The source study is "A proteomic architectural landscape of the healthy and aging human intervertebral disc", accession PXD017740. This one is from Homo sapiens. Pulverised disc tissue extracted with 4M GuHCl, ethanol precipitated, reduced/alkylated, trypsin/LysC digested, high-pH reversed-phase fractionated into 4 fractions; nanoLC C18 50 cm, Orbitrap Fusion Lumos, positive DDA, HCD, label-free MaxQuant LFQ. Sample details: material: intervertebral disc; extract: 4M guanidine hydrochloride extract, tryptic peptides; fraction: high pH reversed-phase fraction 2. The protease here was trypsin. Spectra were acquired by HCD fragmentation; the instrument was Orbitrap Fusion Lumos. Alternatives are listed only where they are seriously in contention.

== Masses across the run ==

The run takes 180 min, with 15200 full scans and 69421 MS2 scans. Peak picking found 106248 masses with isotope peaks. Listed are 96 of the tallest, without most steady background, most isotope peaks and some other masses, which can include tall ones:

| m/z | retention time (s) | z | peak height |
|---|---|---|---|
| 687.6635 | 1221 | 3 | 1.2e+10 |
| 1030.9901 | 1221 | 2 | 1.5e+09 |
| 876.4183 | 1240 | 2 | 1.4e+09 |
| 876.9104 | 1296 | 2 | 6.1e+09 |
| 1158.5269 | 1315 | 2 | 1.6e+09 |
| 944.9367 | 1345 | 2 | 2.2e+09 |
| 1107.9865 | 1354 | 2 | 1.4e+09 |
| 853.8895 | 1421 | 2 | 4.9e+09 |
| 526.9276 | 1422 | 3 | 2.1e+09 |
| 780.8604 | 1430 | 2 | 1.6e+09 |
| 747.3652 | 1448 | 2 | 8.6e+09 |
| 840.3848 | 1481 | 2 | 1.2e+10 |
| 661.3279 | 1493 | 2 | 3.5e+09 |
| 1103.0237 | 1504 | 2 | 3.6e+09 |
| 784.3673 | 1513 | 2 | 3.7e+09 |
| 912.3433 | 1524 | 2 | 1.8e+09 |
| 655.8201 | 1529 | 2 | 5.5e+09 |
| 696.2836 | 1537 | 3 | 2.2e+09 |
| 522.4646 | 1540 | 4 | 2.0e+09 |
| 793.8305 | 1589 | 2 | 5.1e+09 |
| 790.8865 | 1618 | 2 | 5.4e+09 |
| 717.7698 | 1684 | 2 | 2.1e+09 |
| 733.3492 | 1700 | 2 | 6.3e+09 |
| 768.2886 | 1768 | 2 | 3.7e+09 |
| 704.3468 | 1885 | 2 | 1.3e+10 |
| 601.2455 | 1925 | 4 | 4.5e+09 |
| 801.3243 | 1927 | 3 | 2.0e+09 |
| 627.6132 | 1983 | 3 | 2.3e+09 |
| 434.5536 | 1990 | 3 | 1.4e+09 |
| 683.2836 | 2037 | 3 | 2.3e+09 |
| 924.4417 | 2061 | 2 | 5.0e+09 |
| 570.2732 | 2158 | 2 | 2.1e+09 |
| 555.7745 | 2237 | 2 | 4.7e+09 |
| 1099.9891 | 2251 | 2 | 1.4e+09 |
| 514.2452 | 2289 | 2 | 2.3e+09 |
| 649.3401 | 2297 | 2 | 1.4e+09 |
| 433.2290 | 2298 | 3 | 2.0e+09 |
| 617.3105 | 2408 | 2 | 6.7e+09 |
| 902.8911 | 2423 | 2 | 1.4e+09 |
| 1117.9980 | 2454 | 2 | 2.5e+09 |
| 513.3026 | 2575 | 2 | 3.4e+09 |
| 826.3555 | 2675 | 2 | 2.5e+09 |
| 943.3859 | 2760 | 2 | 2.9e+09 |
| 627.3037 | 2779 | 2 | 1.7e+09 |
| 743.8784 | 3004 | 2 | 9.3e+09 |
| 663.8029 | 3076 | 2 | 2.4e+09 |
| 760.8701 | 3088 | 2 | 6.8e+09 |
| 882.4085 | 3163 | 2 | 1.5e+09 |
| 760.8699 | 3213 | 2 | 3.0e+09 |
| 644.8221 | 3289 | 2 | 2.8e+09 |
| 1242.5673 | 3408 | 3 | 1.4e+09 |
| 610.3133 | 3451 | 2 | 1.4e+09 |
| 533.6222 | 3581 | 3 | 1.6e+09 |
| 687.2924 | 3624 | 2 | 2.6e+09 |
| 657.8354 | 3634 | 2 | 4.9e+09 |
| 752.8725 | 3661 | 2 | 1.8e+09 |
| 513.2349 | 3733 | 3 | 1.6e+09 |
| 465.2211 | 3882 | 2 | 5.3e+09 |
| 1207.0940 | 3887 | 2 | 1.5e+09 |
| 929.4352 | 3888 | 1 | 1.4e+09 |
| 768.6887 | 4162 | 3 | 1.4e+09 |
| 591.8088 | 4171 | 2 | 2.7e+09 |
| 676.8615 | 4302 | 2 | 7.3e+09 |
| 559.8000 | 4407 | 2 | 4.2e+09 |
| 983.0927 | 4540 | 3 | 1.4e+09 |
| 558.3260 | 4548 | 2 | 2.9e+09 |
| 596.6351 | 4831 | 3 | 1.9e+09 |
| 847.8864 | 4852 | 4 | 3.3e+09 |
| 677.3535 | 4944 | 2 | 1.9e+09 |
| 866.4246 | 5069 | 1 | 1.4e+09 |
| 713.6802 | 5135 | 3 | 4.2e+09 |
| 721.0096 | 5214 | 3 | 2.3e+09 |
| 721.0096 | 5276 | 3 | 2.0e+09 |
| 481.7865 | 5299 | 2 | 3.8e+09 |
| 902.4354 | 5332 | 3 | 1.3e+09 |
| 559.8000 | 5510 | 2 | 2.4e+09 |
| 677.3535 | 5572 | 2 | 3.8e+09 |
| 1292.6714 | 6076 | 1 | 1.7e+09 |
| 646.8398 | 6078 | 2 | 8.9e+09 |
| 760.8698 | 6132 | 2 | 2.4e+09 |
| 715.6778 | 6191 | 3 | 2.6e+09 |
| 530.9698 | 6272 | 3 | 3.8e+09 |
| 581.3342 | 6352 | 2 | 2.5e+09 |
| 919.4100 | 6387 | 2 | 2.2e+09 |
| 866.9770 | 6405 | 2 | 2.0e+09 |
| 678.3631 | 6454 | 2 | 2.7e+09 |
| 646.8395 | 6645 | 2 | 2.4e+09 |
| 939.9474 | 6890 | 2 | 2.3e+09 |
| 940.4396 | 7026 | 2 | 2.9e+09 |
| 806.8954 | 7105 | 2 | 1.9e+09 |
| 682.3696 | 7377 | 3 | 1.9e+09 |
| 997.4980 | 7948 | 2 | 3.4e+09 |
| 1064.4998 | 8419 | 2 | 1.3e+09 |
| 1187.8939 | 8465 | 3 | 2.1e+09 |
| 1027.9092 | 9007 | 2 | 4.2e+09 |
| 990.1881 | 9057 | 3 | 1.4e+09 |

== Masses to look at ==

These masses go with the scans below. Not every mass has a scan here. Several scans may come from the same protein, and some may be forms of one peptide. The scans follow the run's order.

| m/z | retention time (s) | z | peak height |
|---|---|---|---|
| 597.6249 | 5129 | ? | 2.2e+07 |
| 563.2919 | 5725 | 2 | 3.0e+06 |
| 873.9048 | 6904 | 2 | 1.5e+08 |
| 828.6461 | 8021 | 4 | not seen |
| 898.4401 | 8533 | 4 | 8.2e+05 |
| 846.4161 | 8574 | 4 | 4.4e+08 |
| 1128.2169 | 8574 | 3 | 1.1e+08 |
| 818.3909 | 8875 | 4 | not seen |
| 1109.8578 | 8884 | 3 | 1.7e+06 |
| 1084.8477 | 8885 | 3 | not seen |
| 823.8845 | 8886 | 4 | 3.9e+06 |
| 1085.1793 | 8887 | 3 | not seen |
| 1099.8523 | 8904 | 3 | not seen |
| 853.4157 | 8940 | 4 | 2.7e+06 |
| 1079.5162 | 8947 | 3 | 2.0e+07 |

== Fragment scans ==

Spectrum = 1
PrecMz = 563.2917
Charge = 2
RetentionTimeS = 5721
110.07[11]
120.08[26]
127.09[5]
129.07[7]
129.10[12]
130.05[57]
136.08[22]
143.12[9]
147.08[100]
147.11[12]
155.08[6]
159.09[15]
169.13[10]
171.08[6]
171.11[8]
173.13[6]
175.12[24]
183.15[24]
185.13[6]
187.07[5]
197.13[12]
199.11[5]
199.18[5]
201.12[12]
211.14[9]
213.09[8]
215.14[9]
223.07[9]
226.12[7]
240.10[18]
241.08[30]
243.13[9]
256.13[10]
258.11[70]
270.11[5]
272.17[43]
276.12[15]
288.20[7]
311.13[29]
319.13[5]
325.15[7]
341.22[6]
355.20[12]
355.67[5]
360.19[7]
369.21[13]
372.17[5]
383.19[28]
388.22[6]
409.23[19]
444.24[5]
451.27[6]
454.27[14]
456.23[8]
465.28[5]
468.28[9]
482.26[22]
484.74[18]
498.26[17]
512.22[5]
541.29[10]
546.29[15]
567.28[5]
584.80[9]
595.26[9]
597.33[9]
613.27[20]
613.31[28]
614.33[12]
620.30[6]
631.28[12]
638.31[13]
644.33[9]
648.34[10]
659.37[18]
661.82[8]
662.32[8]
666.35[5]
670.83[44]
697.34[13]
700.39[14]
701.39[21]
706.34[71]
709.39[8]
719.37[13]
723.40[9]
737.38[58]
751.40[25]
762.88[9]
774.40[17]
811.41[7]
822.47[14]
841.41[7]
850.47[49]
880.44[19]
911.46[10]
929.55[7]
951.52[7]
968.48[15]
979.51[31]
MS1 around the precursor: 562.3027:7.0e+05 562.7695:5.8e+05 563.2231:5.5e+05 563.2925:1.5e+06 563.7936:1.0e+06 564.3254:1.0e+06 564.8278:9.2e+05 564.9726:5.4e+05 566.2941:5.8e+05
Marked peaks:
129.07  y1-H2O
130.05  y1-NH3
147.08  y1
169.13  a2
197.13  b2
256.13  int(PSA)
258.11  y2-H2O
270.11  int(PDG)
276.12  y2
355.20  int(GLPS)
369.21  int(LPSA)
383.19  int(PDGL)
454.27  a5
482.26  b5
498.26  int(PSALE)
644.33  y6
648.34  b7-H2O
666.35  b7
709.39  a8
719.37  b8-H2O
737.38  b8
822.47  a9
850.47  b9
951.52  a10
979.51  b10
Proposed peptide: VPDGLPSALEQ
P(correct): 99%

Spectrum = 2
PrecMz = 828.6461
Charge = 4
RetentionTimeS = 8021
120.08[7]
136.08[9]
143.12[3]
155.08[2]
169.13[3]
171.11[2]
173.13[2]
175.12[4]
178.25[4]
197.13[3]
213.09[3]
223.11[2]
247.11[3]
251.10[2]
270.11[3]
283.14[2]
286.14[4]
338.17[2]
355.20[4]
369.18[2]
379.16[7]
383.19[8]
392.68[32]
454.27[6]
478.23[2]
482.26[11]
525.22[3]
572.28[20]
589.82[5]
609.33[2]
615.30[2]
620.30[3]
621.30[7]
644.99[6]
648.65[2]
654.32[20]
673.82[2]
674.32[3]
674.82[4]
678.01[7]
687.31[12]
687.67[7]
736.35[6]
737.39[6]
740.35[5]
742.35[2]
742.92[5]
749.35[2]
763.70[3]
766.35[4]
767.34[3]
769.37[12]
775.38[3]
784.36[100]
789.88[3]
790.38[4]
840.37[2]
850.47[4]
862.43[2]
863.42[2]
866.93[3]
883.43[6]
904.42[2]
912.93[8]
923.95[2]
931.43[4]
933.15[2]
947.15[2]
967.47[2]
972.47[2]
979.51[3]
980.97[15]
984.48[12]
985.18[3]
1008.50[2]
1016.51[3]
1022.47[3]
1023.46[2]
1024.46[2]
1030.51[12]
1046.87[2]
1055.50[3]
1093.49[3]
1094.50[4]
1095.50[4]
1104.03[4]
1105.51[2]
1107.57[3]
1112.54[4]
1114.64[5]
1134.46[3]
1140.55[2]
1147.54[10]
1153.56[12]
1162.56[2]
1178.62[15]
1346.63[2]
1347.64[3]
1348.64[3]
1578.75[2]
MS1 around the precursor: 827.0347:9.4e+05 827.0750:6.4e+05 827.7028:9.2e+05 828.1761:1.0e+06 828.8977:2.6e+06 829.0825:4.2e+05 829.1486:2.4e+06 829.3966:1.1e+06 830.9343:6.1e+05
Marked peaks: none made
Proposed peptide: unassigned

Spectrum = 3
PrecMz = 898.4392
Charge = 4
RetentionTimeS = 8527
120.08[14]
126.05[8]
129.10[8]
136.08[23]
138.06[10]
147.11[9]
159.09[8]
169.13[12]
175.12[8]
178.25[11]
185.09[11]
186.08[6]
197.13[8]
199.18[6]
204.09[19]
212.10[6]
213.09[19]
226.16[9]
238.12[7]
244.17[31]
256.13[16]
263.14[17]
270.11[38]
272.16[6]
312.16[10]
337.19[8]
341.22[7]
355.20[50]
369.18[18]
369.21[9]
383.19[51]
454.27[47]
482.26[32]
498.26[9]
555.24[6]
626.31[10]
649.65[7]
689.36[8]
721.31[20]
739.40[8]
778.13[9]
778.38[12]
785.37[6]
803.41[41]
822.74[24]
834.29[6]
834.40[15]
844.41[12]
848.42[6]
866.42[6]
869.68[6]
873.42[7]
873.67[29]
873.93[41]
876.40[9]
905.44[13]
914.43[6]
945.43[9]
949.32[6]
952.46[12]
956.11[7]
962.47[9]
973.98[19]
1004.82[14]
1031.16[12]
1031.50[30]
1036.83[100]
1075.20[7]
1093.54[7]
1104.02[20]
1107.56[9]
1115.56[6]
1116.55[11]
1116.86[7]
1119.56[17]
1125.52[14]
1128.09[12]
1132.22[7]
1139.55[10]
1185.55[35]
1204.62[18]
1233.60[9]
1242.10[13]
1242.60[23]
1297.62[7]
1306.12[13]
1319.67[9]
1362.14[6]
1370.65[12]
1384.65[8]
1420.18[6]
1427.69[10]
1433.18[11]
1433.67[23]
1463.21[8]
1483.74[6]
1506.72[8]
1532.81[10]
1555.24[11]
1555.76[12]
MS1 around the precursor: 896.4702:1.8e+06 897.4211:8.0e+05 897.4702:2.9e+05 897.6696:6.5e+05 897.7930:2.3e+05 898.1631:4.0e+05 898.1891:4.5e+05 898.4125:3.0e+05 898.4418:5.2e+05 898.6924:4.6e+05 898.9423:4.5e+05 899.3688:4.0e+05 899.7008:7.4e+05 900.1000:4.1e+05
Marked peaks:
120.08  immonium F
129.10  y1-H2O
136.08  immonium Y
147.11  y1
169.13  a2
197.13  b2
226.16  y2-H2O
238.12  int(PSA-H2O)
244.17  y2
256.13  int(PSA)
270.11  int(PDG)
272.16  int(SAL)
312.16  b3
355.20  y4-NH3
369.18  b4
369.21  int(LPSA)
383.19  int(PDGL)
454.27  a5
482.26  b5
498.26  int(PSALE)
626.31  int(PSALEQ)
848.42  y15-H2O(2+)
873.67  y31(4+)
873.93  y31(4+) iso1
914.43  y23(3+)
1004.82  y26(3+)
1107.56  b11
1116.55  b30(3+)
1119.56  y10-H2O
1132.22  y30(3+)
1233.60  y21-H2O(2+)
1242.60  y21(2+)
1297.62  y22-H2O(2+)
1319.67  y12-H2O
1362.14  y23-H2O(2+)
1427.69  y24(2+)
1463.21  y25(2+)
1483.74  y13-NH3
1506.72  y26(2+)
1555.24  y27(2+)
Proposed peptide: VPDGLPSALEQLYMEHN[Ammonia-loss]NVYTVPDSYFRGAPK
P(correct): 15%
Other possibilities: VPDGLPSALEQLYMEHNN[Ammonia-loss]VYTVPDSYFRGAPK, probability 15%

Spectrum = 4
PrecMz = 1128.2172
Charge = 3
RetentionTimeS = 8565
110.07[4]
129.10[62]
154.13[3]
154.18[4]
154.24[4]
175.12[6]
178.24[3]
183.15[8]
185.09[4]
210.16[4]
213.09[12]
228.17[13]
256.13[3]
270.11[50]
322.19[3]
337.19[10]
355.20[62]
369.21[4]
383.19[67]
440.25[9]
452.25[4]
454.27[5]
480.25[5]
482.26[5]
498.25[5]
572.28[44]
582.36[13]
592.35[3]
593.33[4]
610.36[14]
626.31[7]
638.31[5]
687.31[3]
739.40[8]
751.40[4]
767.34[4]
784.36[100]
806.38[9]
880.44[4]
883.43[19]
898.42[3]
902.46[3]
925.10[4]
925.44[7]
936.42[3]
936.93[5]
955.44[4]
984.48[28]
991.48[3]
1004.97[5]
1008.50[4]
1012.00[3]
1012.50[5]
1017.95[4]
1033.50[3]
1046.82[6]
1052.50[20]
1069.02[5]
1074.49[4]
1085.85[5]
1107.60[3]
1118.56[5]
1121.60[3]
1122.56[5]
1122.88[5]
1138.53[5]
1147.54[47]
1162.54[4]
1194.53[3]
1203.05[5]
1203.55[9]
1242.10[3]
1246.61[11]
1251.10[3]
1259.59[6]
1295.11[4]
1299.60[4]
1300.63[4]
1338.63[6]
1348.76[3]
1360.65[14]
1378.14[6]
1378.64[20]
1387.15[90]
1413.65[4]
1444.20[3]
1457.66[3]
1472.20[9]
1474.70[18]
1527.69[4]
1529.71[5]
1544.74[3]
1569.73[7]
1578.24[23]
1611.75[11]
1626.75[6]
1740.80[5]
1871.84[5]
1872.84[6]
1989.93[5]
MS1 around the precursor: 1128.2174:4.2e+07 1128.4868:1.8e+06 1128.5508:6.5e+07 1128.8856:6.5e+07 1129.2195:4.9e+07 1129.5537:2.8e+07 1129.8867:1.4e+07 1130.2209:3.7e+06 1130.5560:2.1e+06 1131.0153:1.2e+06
Marked peaks:
110.07  immonium H
175.12  y1
185.09  int(PS)
210.16  b2-H2O
213.09  int(PD)
228.17  b2
256.13  int(PSA)
270.11  int(PDG)
322.19  y2
355.20  int(GLPS)
369.21  int(LPSA)
383.19  int(PDGL)
440.25  b4
480.25  b5-NH3
498.25  int(PSALE)
572.28  y4
582.36  a6
592.35  b6-H2O
593.33  b6-NH3
610.36  b6
626.31  int(PSALEQ)
687.31  y5
767.34  y6-NH3
784.36  y6
806.38  y13(2+)
883.43  y7
936.42  y15(2+)
936.93  y15(2+) iso1
984.48  y8
1012.00  b18(2+)
1012.50  b18(2+) iso1
1017.95  y16(2+)
1052.50  y27(3+)
1069.02  b19(2+)
1074.49  y17(2+)
1107.60  b11
1118.56  b20(2+)
1138.53  y18(2+)
1147.54  y9
1194.53  y19-NH3(2+)
1203.05  y19(2+)
1203.55  y19(2+) iso1
1242.10  b22-NH3(2+)
1246.61  y10
1259.59  y20(2+)
1295.11  y21(2+)
1338.63  y22(2+)
1348.76  b13
1360.65  y11
1378.14  y23-H2O(2+)
1378.64  y23-NH3(2+)
1387.15  y23(2+)
1457.66  y12-NH3
1472.20  y25(2+)
1474.70  y12
1529.71  y26(2+)
1569.73  y27-NH3(2+)
1578.24  y27(2+)
1611.75  y13
1740.80  y14
1871.84  y15
1872.84  y15 iso1
Proposed peptide: KVPDGLPSALEQLYMEHNNVYTVPDSYFR
P(correct): 99%

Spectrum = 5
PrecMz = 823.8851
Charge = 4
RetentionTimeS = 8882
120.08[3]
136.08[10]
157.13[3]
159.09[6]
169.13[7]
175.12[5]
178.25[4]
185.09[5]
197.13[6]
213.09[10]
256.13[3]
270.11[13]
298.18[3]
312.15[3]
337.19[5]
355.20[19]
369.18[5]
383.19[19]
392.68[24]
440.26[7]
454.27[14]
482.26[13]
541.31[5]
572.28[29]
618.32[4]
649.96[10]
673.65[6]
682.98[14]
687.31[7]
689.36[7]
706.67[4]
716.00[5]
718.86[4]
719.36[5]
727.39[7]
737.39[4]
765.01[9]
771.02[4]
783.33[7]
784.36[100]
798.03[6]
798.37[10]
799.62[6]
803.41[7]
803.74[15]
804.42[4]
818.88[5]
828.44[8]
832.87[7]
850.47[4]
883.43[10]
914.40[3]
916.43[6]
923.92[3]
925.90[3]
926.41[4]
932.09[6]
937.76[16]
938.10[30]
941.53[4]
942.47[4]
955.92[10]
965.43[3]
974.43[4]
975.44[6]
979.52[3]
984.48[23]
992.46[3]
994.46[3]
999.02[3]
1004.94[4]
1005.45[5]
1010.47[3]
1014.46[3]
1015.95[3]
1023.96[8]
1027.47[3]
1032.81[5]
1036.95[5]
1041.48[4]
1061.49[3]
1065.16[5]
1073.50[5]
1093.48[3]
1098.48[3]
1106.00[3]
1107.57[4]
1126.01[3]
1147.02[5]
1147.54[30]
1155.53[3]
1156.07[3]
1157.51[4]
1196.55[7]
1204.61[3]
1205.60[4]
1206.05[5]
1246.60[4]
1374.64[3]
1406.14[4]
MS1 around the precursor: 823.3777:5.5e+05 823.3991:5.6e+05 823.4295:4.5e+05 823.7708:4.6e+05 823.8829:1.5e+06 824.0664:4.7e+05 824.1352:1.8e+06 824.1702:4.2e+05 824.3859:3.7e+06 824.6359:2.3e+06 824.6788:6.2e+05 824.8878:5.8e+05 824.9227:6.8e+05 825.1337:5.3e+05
Compared with scan 4, this peptide measures about 90.12 Da lighter. The peaks in common include that scan's y1, y4, y5, y6, y7, y8, y9 and y10. Moved by the same mass, divided by the ion's charge: that scan's b19(2+) to 1023.96 (b18(2+) here), b20(2+) to 1073.50 (b19(2+) here), y18(2+) to 1093.48 (y17(2+) here).
Marked peaks:
120.08  immonium F
136.08  immonium Y
169.13  a2
175.12  y1
185.09  int(PS)
197.13  b2
213.09  int(PD)
256.13  int(PSA)
270.11  int(PDG)
298.18  int(LPS)
312.15  b3
355.20  int(GLPS)
369.18  b4
383.19  int(PDGL)
392.68  y6(2+)
454.27  a5
482.26  b5
572.28  y4
687.31  y5
784.36  y6
850.47  b9
883.43  y7
937.76  y23(3+)
938.10  y23(3+) iso1
979.52  b10
984.48  y8
994.46  y25(3+)
1004.94  y16-CH4SO(2+)
1005.45  y16-CH4SO(2+) iso1
1023.96  b18(2+)
1032.81  y26(3+)
1036.95  y16(2+)
1061.49  y17-CH4SO(2+)
1065.16  y27(3+)
1073.50  b19(2+)
1093.48  y17(2+)
1107.57  b11
1147.54  y9
1157.51  y18(2+)
1196.55  b21-H2O(2+)
1246.60  y10
1406.14  y23(2+)
Proposed peptide: VPDGLPSALEQLYM[Oxidation]EHNNVYTVPDSYFR with a sodium ion in place of a proton (+21.982 Da) (unlocalised)
P(correct): 85%

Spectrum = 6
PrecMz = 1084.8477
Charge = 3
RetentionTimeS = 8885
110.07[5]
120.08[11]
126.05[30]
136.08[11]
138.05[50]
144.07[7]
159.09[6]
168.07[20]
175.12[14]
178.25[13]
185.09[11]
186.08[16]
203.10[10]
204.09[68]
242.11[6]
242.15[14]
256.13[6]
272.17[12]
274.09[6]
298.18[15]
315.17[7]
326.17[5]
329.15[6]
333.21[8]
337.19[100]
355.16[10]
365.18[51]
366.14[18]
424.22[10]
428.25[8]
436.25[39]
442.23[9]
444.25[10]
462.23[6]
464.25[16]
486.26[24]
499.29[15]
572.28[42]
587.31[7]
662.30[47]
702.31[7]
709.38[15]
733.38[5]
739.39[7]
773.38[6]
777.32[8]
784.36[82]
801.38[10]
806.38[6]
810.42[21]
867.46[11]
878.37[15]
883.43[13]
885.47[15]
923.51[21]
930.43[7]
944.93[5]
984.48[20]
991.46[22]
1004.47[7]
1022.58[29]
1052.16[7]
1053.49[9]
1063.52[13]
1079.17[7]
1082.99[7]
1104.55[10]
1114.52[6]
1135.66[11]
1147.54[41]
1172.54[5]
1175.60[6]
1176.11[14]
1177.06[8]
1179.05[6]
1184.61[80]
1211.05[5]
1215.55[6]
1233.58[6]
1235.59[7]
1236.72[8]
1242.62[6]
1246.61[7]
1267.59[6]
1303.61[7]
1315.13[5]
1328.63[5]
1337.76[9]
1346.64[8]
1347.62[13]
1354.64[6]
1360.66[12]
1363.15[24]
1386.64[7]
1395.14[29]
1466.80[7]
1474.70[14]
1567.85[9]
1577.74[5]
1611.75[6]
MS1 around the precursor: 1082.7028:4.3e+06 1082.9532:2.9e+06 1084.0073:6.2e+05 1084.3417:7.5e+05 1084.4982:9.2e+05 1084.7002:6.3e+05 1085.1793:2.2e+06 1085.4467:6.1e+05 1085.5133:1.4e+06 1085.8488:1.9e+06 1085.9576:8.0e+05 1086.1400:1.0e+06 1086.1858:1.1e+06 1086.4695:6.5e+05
Against scan 5, the neutral mass is about 39.99 Da lighter. Shared peaks include that scan's y1, y4, y6, y7, y8, y9 and y10. Shifted by that mass, divided by the ion's charge: that scan's b19(2+) to 1053.49.
Marked peaks:
110.07  immonium H
120.08  immonium F
136.08  immonium Y
175.12  y1
256.13  int(PSA)
298.18  int(LPS)
365.18  int(PD[Dehydrated]GL)
436.25  a5
442.23  int(ALEQ)
462.23  int(PD[Dehydrated]GLP)
464.25  b5
572.28  y4
784.36  y6
806.38  y13(2+)
883.43  y7
984.48  y8
1053.49  b19(2+)
1063.52  precursor-CH4SO(3+)
1079.17  precursor-NH3(3+)
1147.54  y9
1179.05  y19-CH4SO(2+)
1211.05  y19(2+)
1235.59  y20-CH4SO(2+)
1246.61  y10
1267.59  y20(2+)
1360.66  y11
1363.15  y23-CH4SO(2+)
1386.64  y23-NH3(2+)
1395.14  y23(2+)
1474.70  y12
1611.75  y13
Proposed peptide: VPD[Dehydrated]GLPSALEQLYM[Oxidation]EHNNVYTVPDSYFR
P(correct): 80%

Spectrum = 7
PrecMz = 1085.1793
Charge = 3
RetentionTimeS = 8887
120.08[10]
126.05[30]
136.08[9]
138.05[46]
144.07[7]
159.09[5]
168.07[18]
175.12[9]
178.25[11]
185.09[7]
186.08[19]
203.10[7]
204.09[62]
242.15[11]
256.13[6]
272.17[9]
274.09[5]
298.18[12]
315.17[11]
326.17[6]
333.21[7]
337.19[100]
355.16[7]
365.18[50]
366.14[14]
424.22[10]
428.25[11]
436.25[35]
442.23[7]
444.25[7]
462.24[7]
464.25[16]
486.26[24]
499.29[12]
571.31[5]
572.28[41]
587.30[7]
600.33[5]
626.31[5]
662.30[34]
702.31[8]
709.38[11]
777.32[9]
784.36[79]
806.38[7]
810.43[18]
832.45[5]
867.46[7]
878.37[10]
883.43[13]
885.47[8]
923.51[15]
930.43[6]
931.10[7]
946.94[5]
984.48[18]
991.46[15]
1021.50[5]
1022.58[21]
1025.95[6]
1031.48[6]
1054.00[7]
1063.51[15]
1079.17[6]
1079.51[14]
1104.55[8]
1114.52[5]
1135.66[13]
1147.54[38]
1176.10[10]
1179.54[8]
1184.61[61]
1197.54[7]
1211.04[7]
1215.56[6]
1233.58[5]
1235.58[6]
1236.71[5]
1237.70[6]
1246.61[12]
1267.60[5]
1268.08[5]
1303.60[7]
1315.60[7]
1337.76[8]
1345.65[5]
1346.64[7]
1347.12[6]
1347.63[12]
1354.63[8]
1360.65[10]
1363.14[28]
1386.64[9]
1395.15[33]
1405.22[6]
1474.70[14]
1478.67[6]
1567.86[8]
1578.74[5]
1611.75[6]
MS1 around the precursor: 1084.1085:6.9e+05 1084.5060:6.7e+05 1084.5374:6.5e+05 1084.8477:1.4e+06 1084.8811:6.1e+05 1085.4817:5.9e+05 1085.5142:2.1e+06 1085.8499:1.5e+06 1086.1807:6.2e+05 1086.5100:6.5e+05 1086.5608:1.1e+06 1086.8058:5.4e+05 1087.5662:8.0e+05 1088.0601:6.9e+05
Marked peaks: none made
Proposed peptide: unidentified

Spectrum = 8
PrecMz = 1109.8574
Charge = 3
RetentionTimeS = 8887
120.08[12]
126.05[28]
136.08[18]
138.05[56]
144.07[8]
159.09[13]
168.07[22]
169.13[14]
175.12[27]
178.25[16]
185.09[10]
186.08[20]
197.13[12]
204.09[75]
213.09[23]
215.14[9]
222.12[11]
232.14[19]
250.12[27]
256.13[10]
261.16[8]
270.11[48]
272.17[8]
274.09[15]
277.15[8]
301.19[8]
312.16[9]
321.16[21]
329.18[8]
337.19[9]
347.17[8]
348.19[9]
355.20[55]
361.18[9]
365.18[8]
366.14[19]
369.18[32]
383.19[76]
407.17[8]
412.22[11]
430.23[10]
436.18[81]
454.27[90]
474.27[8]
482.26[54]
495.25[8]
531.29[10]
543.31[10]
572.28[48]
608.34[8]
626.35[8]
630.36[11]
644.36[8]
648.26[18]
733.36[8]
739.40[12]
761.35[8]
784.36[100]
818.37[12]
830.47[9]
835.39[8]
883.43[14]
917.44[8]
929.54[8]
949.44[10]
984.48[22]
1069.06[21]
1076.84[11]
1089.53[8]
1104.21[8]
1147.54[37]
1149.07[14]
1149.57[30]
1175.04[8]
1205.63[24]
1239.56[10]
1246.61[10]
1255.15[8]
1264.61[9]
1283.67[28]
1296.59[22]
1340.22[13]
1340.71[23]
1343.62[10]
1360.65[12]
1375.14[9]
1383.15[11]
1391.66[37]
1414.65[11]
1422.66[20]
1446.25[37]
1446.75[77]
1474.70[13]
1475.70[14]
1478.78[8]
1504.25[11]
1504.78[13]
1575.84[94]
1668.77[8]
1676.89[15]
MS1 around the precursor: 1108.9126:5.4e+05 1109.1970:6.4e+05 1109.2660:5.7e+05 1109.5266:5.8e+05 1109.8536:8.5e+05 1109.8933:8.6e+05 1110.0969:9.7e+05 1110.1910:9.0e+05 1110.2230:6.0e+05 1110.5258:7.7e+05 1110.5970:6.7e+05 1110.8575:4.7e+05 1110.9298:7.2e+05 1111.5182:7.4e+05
Against scan 5, the neutral mass is about 35.04 Da heavier. Recurring here: that scan's b5, y1, y4, y6, y7, y8, y9 and y10. Moved by the same mass, divided by the ion's charge: scan 5's y18(2+) to 1175.04, y27(3+) to 1076.84.
Marked peaks:
120.08  immonium F
136.08  immonium Y
169.13  a2
175.12  y1
197.13  b2
256.13  int(PSA)
270.11  int(PDG)
312.16  b3
355.20  int(GLPS)
369.18  b4
383.19  int(PDGL)
454.27  a5
482.26  b5
572.28  y4
784.36  y6
883.43  y7
984.48  y8
1076.84  y27(3+)
1147.54  y9
1175.04  y18(2+)
1239.56  y19(2+)
1246.61  y10
1343.62  y11-NH3
1360.65  y11
1375.14  y22(2+)
1414.65  y23-H2O(2+)
1474.70  y12
1475.70  y12 iso1
1668.77  y13
Proposed peptide: VPDGLPSALEQLYM[Oxidation]EH[Carbamidomethyl]NNVYTVPDSYFR
P(correct): 85%

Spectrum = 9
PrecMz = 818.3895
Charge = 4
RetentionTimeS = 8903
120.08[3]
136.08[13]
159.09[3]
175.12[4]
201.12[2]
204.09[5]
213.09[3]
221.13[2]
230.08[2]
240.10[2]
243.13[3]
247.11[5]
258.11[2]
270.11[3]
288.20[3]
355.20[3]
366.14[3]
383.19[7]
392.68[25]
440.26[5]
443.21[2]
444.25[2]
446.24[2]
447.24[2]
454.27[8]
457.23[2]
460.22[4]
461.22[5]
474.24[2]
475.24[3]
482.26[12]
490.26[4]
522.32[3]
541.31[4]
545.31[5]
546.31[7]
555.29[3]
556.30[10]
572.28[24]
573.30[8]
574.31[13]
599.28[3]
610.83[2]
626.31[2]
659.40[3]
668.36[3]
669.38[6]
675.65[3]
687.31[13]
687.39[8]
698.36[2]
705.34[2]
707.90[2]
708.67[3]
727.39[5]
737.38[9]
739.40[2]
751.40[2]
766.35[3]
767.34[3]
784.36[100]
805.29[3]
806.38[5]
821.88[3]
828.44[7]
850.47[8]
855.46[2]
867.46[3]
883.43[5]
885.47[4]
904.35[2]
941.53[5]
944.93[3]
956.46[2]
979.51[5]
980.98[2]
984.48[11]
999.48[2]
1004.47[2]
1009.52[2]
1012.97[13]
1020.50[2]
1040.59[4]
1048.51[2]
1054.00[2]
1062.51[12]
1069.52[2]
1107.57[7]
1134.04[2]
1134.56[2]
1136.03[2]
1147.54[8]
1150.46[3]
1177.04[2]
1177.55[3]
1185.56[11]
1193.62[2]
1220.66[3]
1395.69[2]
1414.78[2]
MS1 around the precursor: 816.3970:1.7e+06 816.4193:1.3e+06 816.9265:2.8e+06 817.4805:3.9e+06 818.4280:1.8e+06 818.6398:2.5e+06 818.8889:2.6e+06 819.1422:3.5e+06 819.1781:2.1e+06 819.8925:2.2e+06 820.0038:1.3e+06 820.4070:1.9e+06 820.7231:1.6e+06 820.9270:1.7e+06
Relative to scan 8, the neutral mass is about 57.02 Da lighter. Shared peaks include that scan's b5, y1, y4, y6, y7, y8 and y9.
Marked peaks:
120.08  immonium F
136.08  immonium Y
175.12  y1
201.12  int(TV)
213.09  int(PD)
240.10  int(EQ-H2O)
243.13  int(LE)
258.11  int(EQ)
270.11  int(PDG)
355.20  int(GLPS)
383.19  int(PDGL)
392.68  y6(2+)
454.27  a5
482.26  b5
572.28  y4
626.31  int(PSALEQ)
687.31  y5
737.38  b8
766.35  y6-H2O
767.34  y6-NH3
784.36  y6
806.38  y13(2+)
850.47  b9
883.43  y7
979.51  b10
984.48  y8
1004.47  b18-NH3(2+)
1012.97  b18(2+)
1054.00  b19-NH3(2+)
1062.51  b19(2+)
1107.57  b11
1147.54  y9
1185.56  b21-H2O(2+)
1220.66  b12
Proposed peptide: VPDGLPSALEQLYM[Oxidation]EHNNVYTVPDSYFR
P(correct): 99%

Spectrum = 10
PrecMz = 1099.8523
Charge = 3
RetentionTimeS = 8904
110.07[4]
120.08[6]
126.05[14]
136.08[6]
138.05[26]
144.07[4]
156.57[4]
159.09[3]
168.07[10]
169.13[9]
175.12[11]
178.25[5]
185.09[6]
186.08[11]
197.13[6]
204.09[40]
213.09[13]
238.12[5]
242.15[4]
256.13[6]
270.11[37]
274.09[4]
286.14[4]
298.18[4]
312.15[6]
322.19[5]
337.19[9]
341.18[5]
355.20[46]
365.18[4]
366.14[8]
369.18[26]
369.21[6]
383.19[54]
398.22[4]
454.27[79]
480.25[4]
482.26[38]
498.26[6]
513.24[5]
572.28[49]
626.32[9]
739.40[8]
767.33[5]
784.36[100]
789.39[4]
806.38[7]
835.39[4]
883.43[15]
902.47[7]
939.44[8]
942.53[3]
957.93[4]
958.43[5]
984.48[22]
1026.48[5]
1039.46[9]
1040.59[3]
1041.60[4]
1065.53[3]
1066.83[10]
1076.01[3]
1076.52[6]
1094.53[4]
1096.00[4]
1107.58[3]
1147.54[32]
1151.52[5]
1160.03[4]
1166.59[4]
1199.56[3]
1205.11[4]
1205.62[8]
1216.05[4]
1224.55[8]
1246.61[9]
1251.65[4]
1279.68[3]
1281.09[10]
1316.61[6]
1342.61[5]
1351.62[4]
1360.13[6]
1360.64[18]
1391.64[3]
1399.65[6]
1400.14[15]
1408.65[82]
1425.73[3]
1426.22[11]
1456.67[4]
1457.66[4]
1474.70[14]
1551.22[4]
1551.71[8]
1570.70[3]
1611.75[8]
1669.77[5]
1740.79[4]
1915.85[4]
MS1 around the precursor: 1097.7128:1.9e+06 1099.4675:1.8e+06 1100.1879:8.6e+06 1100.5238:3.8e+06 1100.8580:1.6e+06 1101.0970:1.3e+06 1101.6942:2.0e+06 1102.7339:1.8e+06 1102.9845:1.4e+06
Marked peaks: none made
Proposed peptide: unknown

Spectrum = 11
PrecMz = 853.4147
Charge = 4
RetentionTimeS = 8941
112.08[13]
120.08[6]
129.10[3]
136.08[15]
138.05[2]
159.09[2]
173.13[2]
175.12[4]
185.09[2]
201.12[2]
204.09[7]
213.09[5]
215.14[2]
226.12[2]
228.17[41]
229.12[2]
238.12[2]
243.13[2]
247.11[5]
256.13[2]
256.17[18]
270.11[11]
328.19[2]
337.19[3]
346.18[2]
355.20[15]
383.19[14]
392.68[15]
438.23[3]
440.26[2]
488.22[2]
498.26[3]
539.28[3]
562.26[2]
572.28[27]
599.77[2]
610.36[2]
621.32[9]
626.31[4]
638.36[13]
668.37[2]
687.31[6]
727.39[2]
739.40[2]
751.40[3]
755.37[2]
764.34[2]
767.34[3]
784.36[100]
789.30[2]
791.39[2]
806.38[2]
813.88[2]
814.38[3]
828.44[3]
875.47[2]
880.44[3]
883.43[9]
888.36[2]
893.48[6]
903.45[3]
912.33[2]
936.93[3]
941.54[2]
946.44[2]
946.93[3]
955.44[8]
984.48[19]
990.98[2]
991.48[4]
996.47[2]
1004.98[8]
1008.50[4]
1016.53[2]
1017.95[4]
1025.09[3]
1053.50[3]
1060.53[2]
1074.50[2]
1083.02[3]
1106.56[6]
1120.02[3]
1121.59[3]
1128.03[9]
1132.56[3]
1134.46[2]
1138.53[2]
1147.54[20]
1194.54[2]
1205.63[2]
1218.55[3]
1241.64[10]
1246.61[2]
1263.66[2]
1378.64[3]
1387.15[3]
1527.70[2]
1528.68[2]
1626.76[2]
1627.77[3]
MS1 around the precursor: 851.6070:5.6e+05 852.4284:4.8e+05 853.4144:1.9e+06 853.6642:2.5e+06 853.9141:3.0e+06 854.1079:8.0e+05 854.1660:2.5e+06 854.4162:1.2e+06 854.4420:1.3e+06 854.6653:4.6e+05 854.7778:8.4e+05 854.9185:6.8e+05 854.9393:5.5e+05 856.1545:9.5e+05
Against scan 4, the neutral mass is about 28.00 Da heavier. The peaks in common include scan 4's y8, y9, y10, y13(2+), y16(2+), y17(2+), y18(2+) and y23(2+). Moved by the same mass, divided by the ion's charge: scan 4's b2 to 256.17, b6 to 638.36, b19(2+) to 1083.02, b20(2+) to 1132.56.
Marked peaks:
120.08  immonium F
129.10  a1
136.08  immonium Y
173.13  int(TV-CO)
175.12  y1
185.09  int(PS)
201.12  int(TV)
213.09  int(PD)
215.14  int(LE-CO)
228.17  a2
238.12  int(PSA-H2O)
243.13  int(LE)
256.13  int(PSA)
256.17  b2
270.11  int(PDG)
355.20  int(GLPS)
383.19  int(PDGL)
392.68  y6(2+)
438.23  b9-H2O(2+)
498.26  int(PSALE)
572.28  y4
621.32  b6-NH3
626.31  int(PSALEQ)
638.36  b6
687.31  y5
755.37  b20(3+)
767.34  y6-NH3
784.36  y6
806.38  y13(2+)
875.47  b9-H2O
883.43  y7
893.48  b9
984.48  y8
1017.95  y16(2+)
1074.50  y17(2+)
1083.02  b19(2+)
1132.56  b20(2+)
1138.53  y18(2+)
1147.54  y9
1194.54  y19-NH3(2+)
1246.61  y10
1263.66  b12
1378.64  y23-NH3(2+)
1387.15  y23(2+)
1627.77  y28(2+)
Proposed peptide: K[Formyl]VPDGLPSALEQLYMEHNNVYTVPDSYFR
P(correct): 60%
Other possibilities: [Formyl]-KVPDGLPSALEQLYMEHNNVYTVPDSYFR, probability 15%

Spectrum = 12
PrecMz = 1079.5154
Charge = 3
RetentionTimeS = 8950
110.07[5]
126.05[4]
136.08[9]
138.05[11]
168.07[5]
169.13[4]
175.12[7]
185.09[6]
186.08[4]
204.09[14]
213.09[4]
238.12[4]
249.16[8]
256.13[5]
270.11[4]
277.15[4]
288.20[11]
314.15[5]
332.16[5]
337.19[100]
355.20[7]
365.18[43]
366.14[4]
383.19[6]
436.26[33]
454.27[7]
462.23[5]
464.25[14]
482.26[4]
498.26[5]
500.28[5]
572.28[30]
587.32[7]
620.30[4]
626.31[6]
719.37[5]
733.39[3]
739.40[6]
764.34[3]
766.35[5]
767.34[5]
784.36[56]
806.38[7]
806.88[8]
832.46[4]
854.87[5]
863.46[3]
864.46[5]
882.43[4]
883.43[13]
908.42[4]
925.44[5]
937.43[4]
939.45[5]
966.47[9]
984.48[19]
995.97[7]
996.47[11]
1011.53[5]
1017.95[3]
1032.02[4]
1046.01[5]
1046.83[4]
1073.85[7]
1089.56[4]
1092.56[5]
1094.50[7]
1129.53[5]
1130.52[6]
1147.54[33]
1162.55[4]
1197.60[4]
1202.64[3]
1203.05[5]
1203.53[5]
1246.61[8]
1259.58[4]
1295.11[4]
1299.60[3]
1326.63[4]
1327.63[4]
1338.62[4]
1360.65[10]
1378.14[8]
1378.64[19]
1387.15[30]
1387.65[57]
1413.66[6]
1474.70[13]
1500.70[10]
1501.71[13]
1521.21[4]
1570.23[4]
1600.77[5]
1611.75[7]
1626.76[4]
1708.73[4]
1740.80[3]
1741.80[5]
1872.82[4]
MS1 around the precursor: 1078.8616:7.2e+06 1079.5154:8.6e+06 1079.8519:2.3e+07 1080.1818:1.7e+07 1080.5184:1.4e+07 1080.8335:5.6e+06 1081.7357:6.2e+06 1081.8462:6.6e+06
Against scan 9, this peptide measures about 34.00 Da lighter. Recurring here: scan 9's y1, y4, y6, y7, y8, y9 and y13(2+). Shifted by that mass, divided by the ion's charge: that scan's b18(2+) to 995.97.
Marked peaks:
110.07  immonium H
136.08  immonium Y
169.13  a2
175.12  y1
238.12  int(PSA-H2O)
256.13  int(PSA)
355.20  int(GLPS)
365.18  int(PD[Dehydrated]GL)
436.26  a5
462.23  int(PD[Dehydrated]GLP)
464.25  b5
498.26  int(PSALE)
572.28  y4
626.31  int(PSALEQ)
719.37  b8
766.35  y6-H2O
767.34  y6-NH3
784.36  y6
806.38  y13(2+)
806.88  y13(2+) iso1
832.46  b9
883.43  y7
966.47  y8-H2O
984.48  y8
995.97  b18(2+)
996.47  b18(2+) iso1
1017.95  y16(2+)
1073.85  precursor-NH3(3+)
1089.56  b11
1129.53  y9-H2O
1130.52  y9-NH3
1147.54  y9
1202.64  b12
1203.05  y19(2+)
1246.61  y10
1259.58  y20(2+)
1295.11  y21(2+)
1338.62  y22(2+)
1360.65  y11
1378.14  y23-H2O(2+)
1378.64  y23-NH3(2+)
1387.15  y23(2+)
1387.65  y23(2+) iso1
1474.70  y12
1611.75  y13
1740.80  y14
1741.80  y14 iso1
Proposed peptide: VPD[Dehydrated]GLPSALEQLYMEHNNVYTVPDSYFR
P(correct): 80%

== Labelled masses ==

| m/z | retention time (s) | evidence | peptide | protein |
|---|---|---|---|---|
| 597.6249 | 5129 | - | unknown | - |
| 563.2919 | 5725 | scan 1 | VPDGLPSALEQ | FMOD |
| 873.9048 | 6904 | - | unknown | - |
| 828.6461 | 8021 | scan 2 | unknown | - |
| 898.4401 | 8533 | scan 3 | VPDGLPSALEQLYMEHN[Ammonia-loss]NVYTVPDSYFRGAPK (only a guess) | FMOD, if the peptide is right |
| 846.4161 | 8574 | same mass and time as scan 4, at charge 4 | KVPDGLPSALEQLYMEHNNVYTVPDSYFR | FMOD |
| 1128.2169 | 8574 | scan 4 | KVPDGLPSALEQLYMEHNNVYTVPDSYFR | FMOD |
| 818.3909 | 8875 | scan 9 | VPDGLPSALEQLYM[Oxidation]EHNNVYTVPDSYFR | FMOD |
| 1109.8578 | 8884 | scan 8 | VPDGLPSALEQLYM[Oxidation]EH[Carbamidomethyl]NNVYTVPDSYFR | FMOD |
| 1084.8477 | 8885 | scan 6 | VPD[Dehydrated]GLPSALEQLYM[Oxidation]EHNNVYTVPDSYFR (uncertain) | FMOD, if the peptide is right |
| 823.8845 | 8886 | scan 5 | VPDGLPSALEQLYM[Oxidation]EHNNVYTVPDSYFR and a sodium ion in place of a proton (+21.982 Da), position not fixed by the fragments | FMOD |
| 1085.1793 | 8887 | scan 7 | unknown | - |
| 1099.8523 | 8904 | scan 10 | unknown | - |
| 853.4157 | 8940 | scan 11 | K[Formyl]VPDGLPSALEQLYMEHNNVYTVPDSYFR (uncertain) | FMOD, if the peptide is right |
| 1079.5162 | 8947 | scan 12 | VPD[Dehydrated]GLPSALEQLYMEHNNVYTVPDSYFR (uncertain) | FMOD, if the peptide is right |

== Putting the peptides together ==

- Scans 1, 4, 5, 8 and 9: 3 peptides of Fibromodulin (FMOD, Q06828). These scans cover residues 237-265 of its 376 residues. Scans 3, 6, 11 and 12 may belong here too.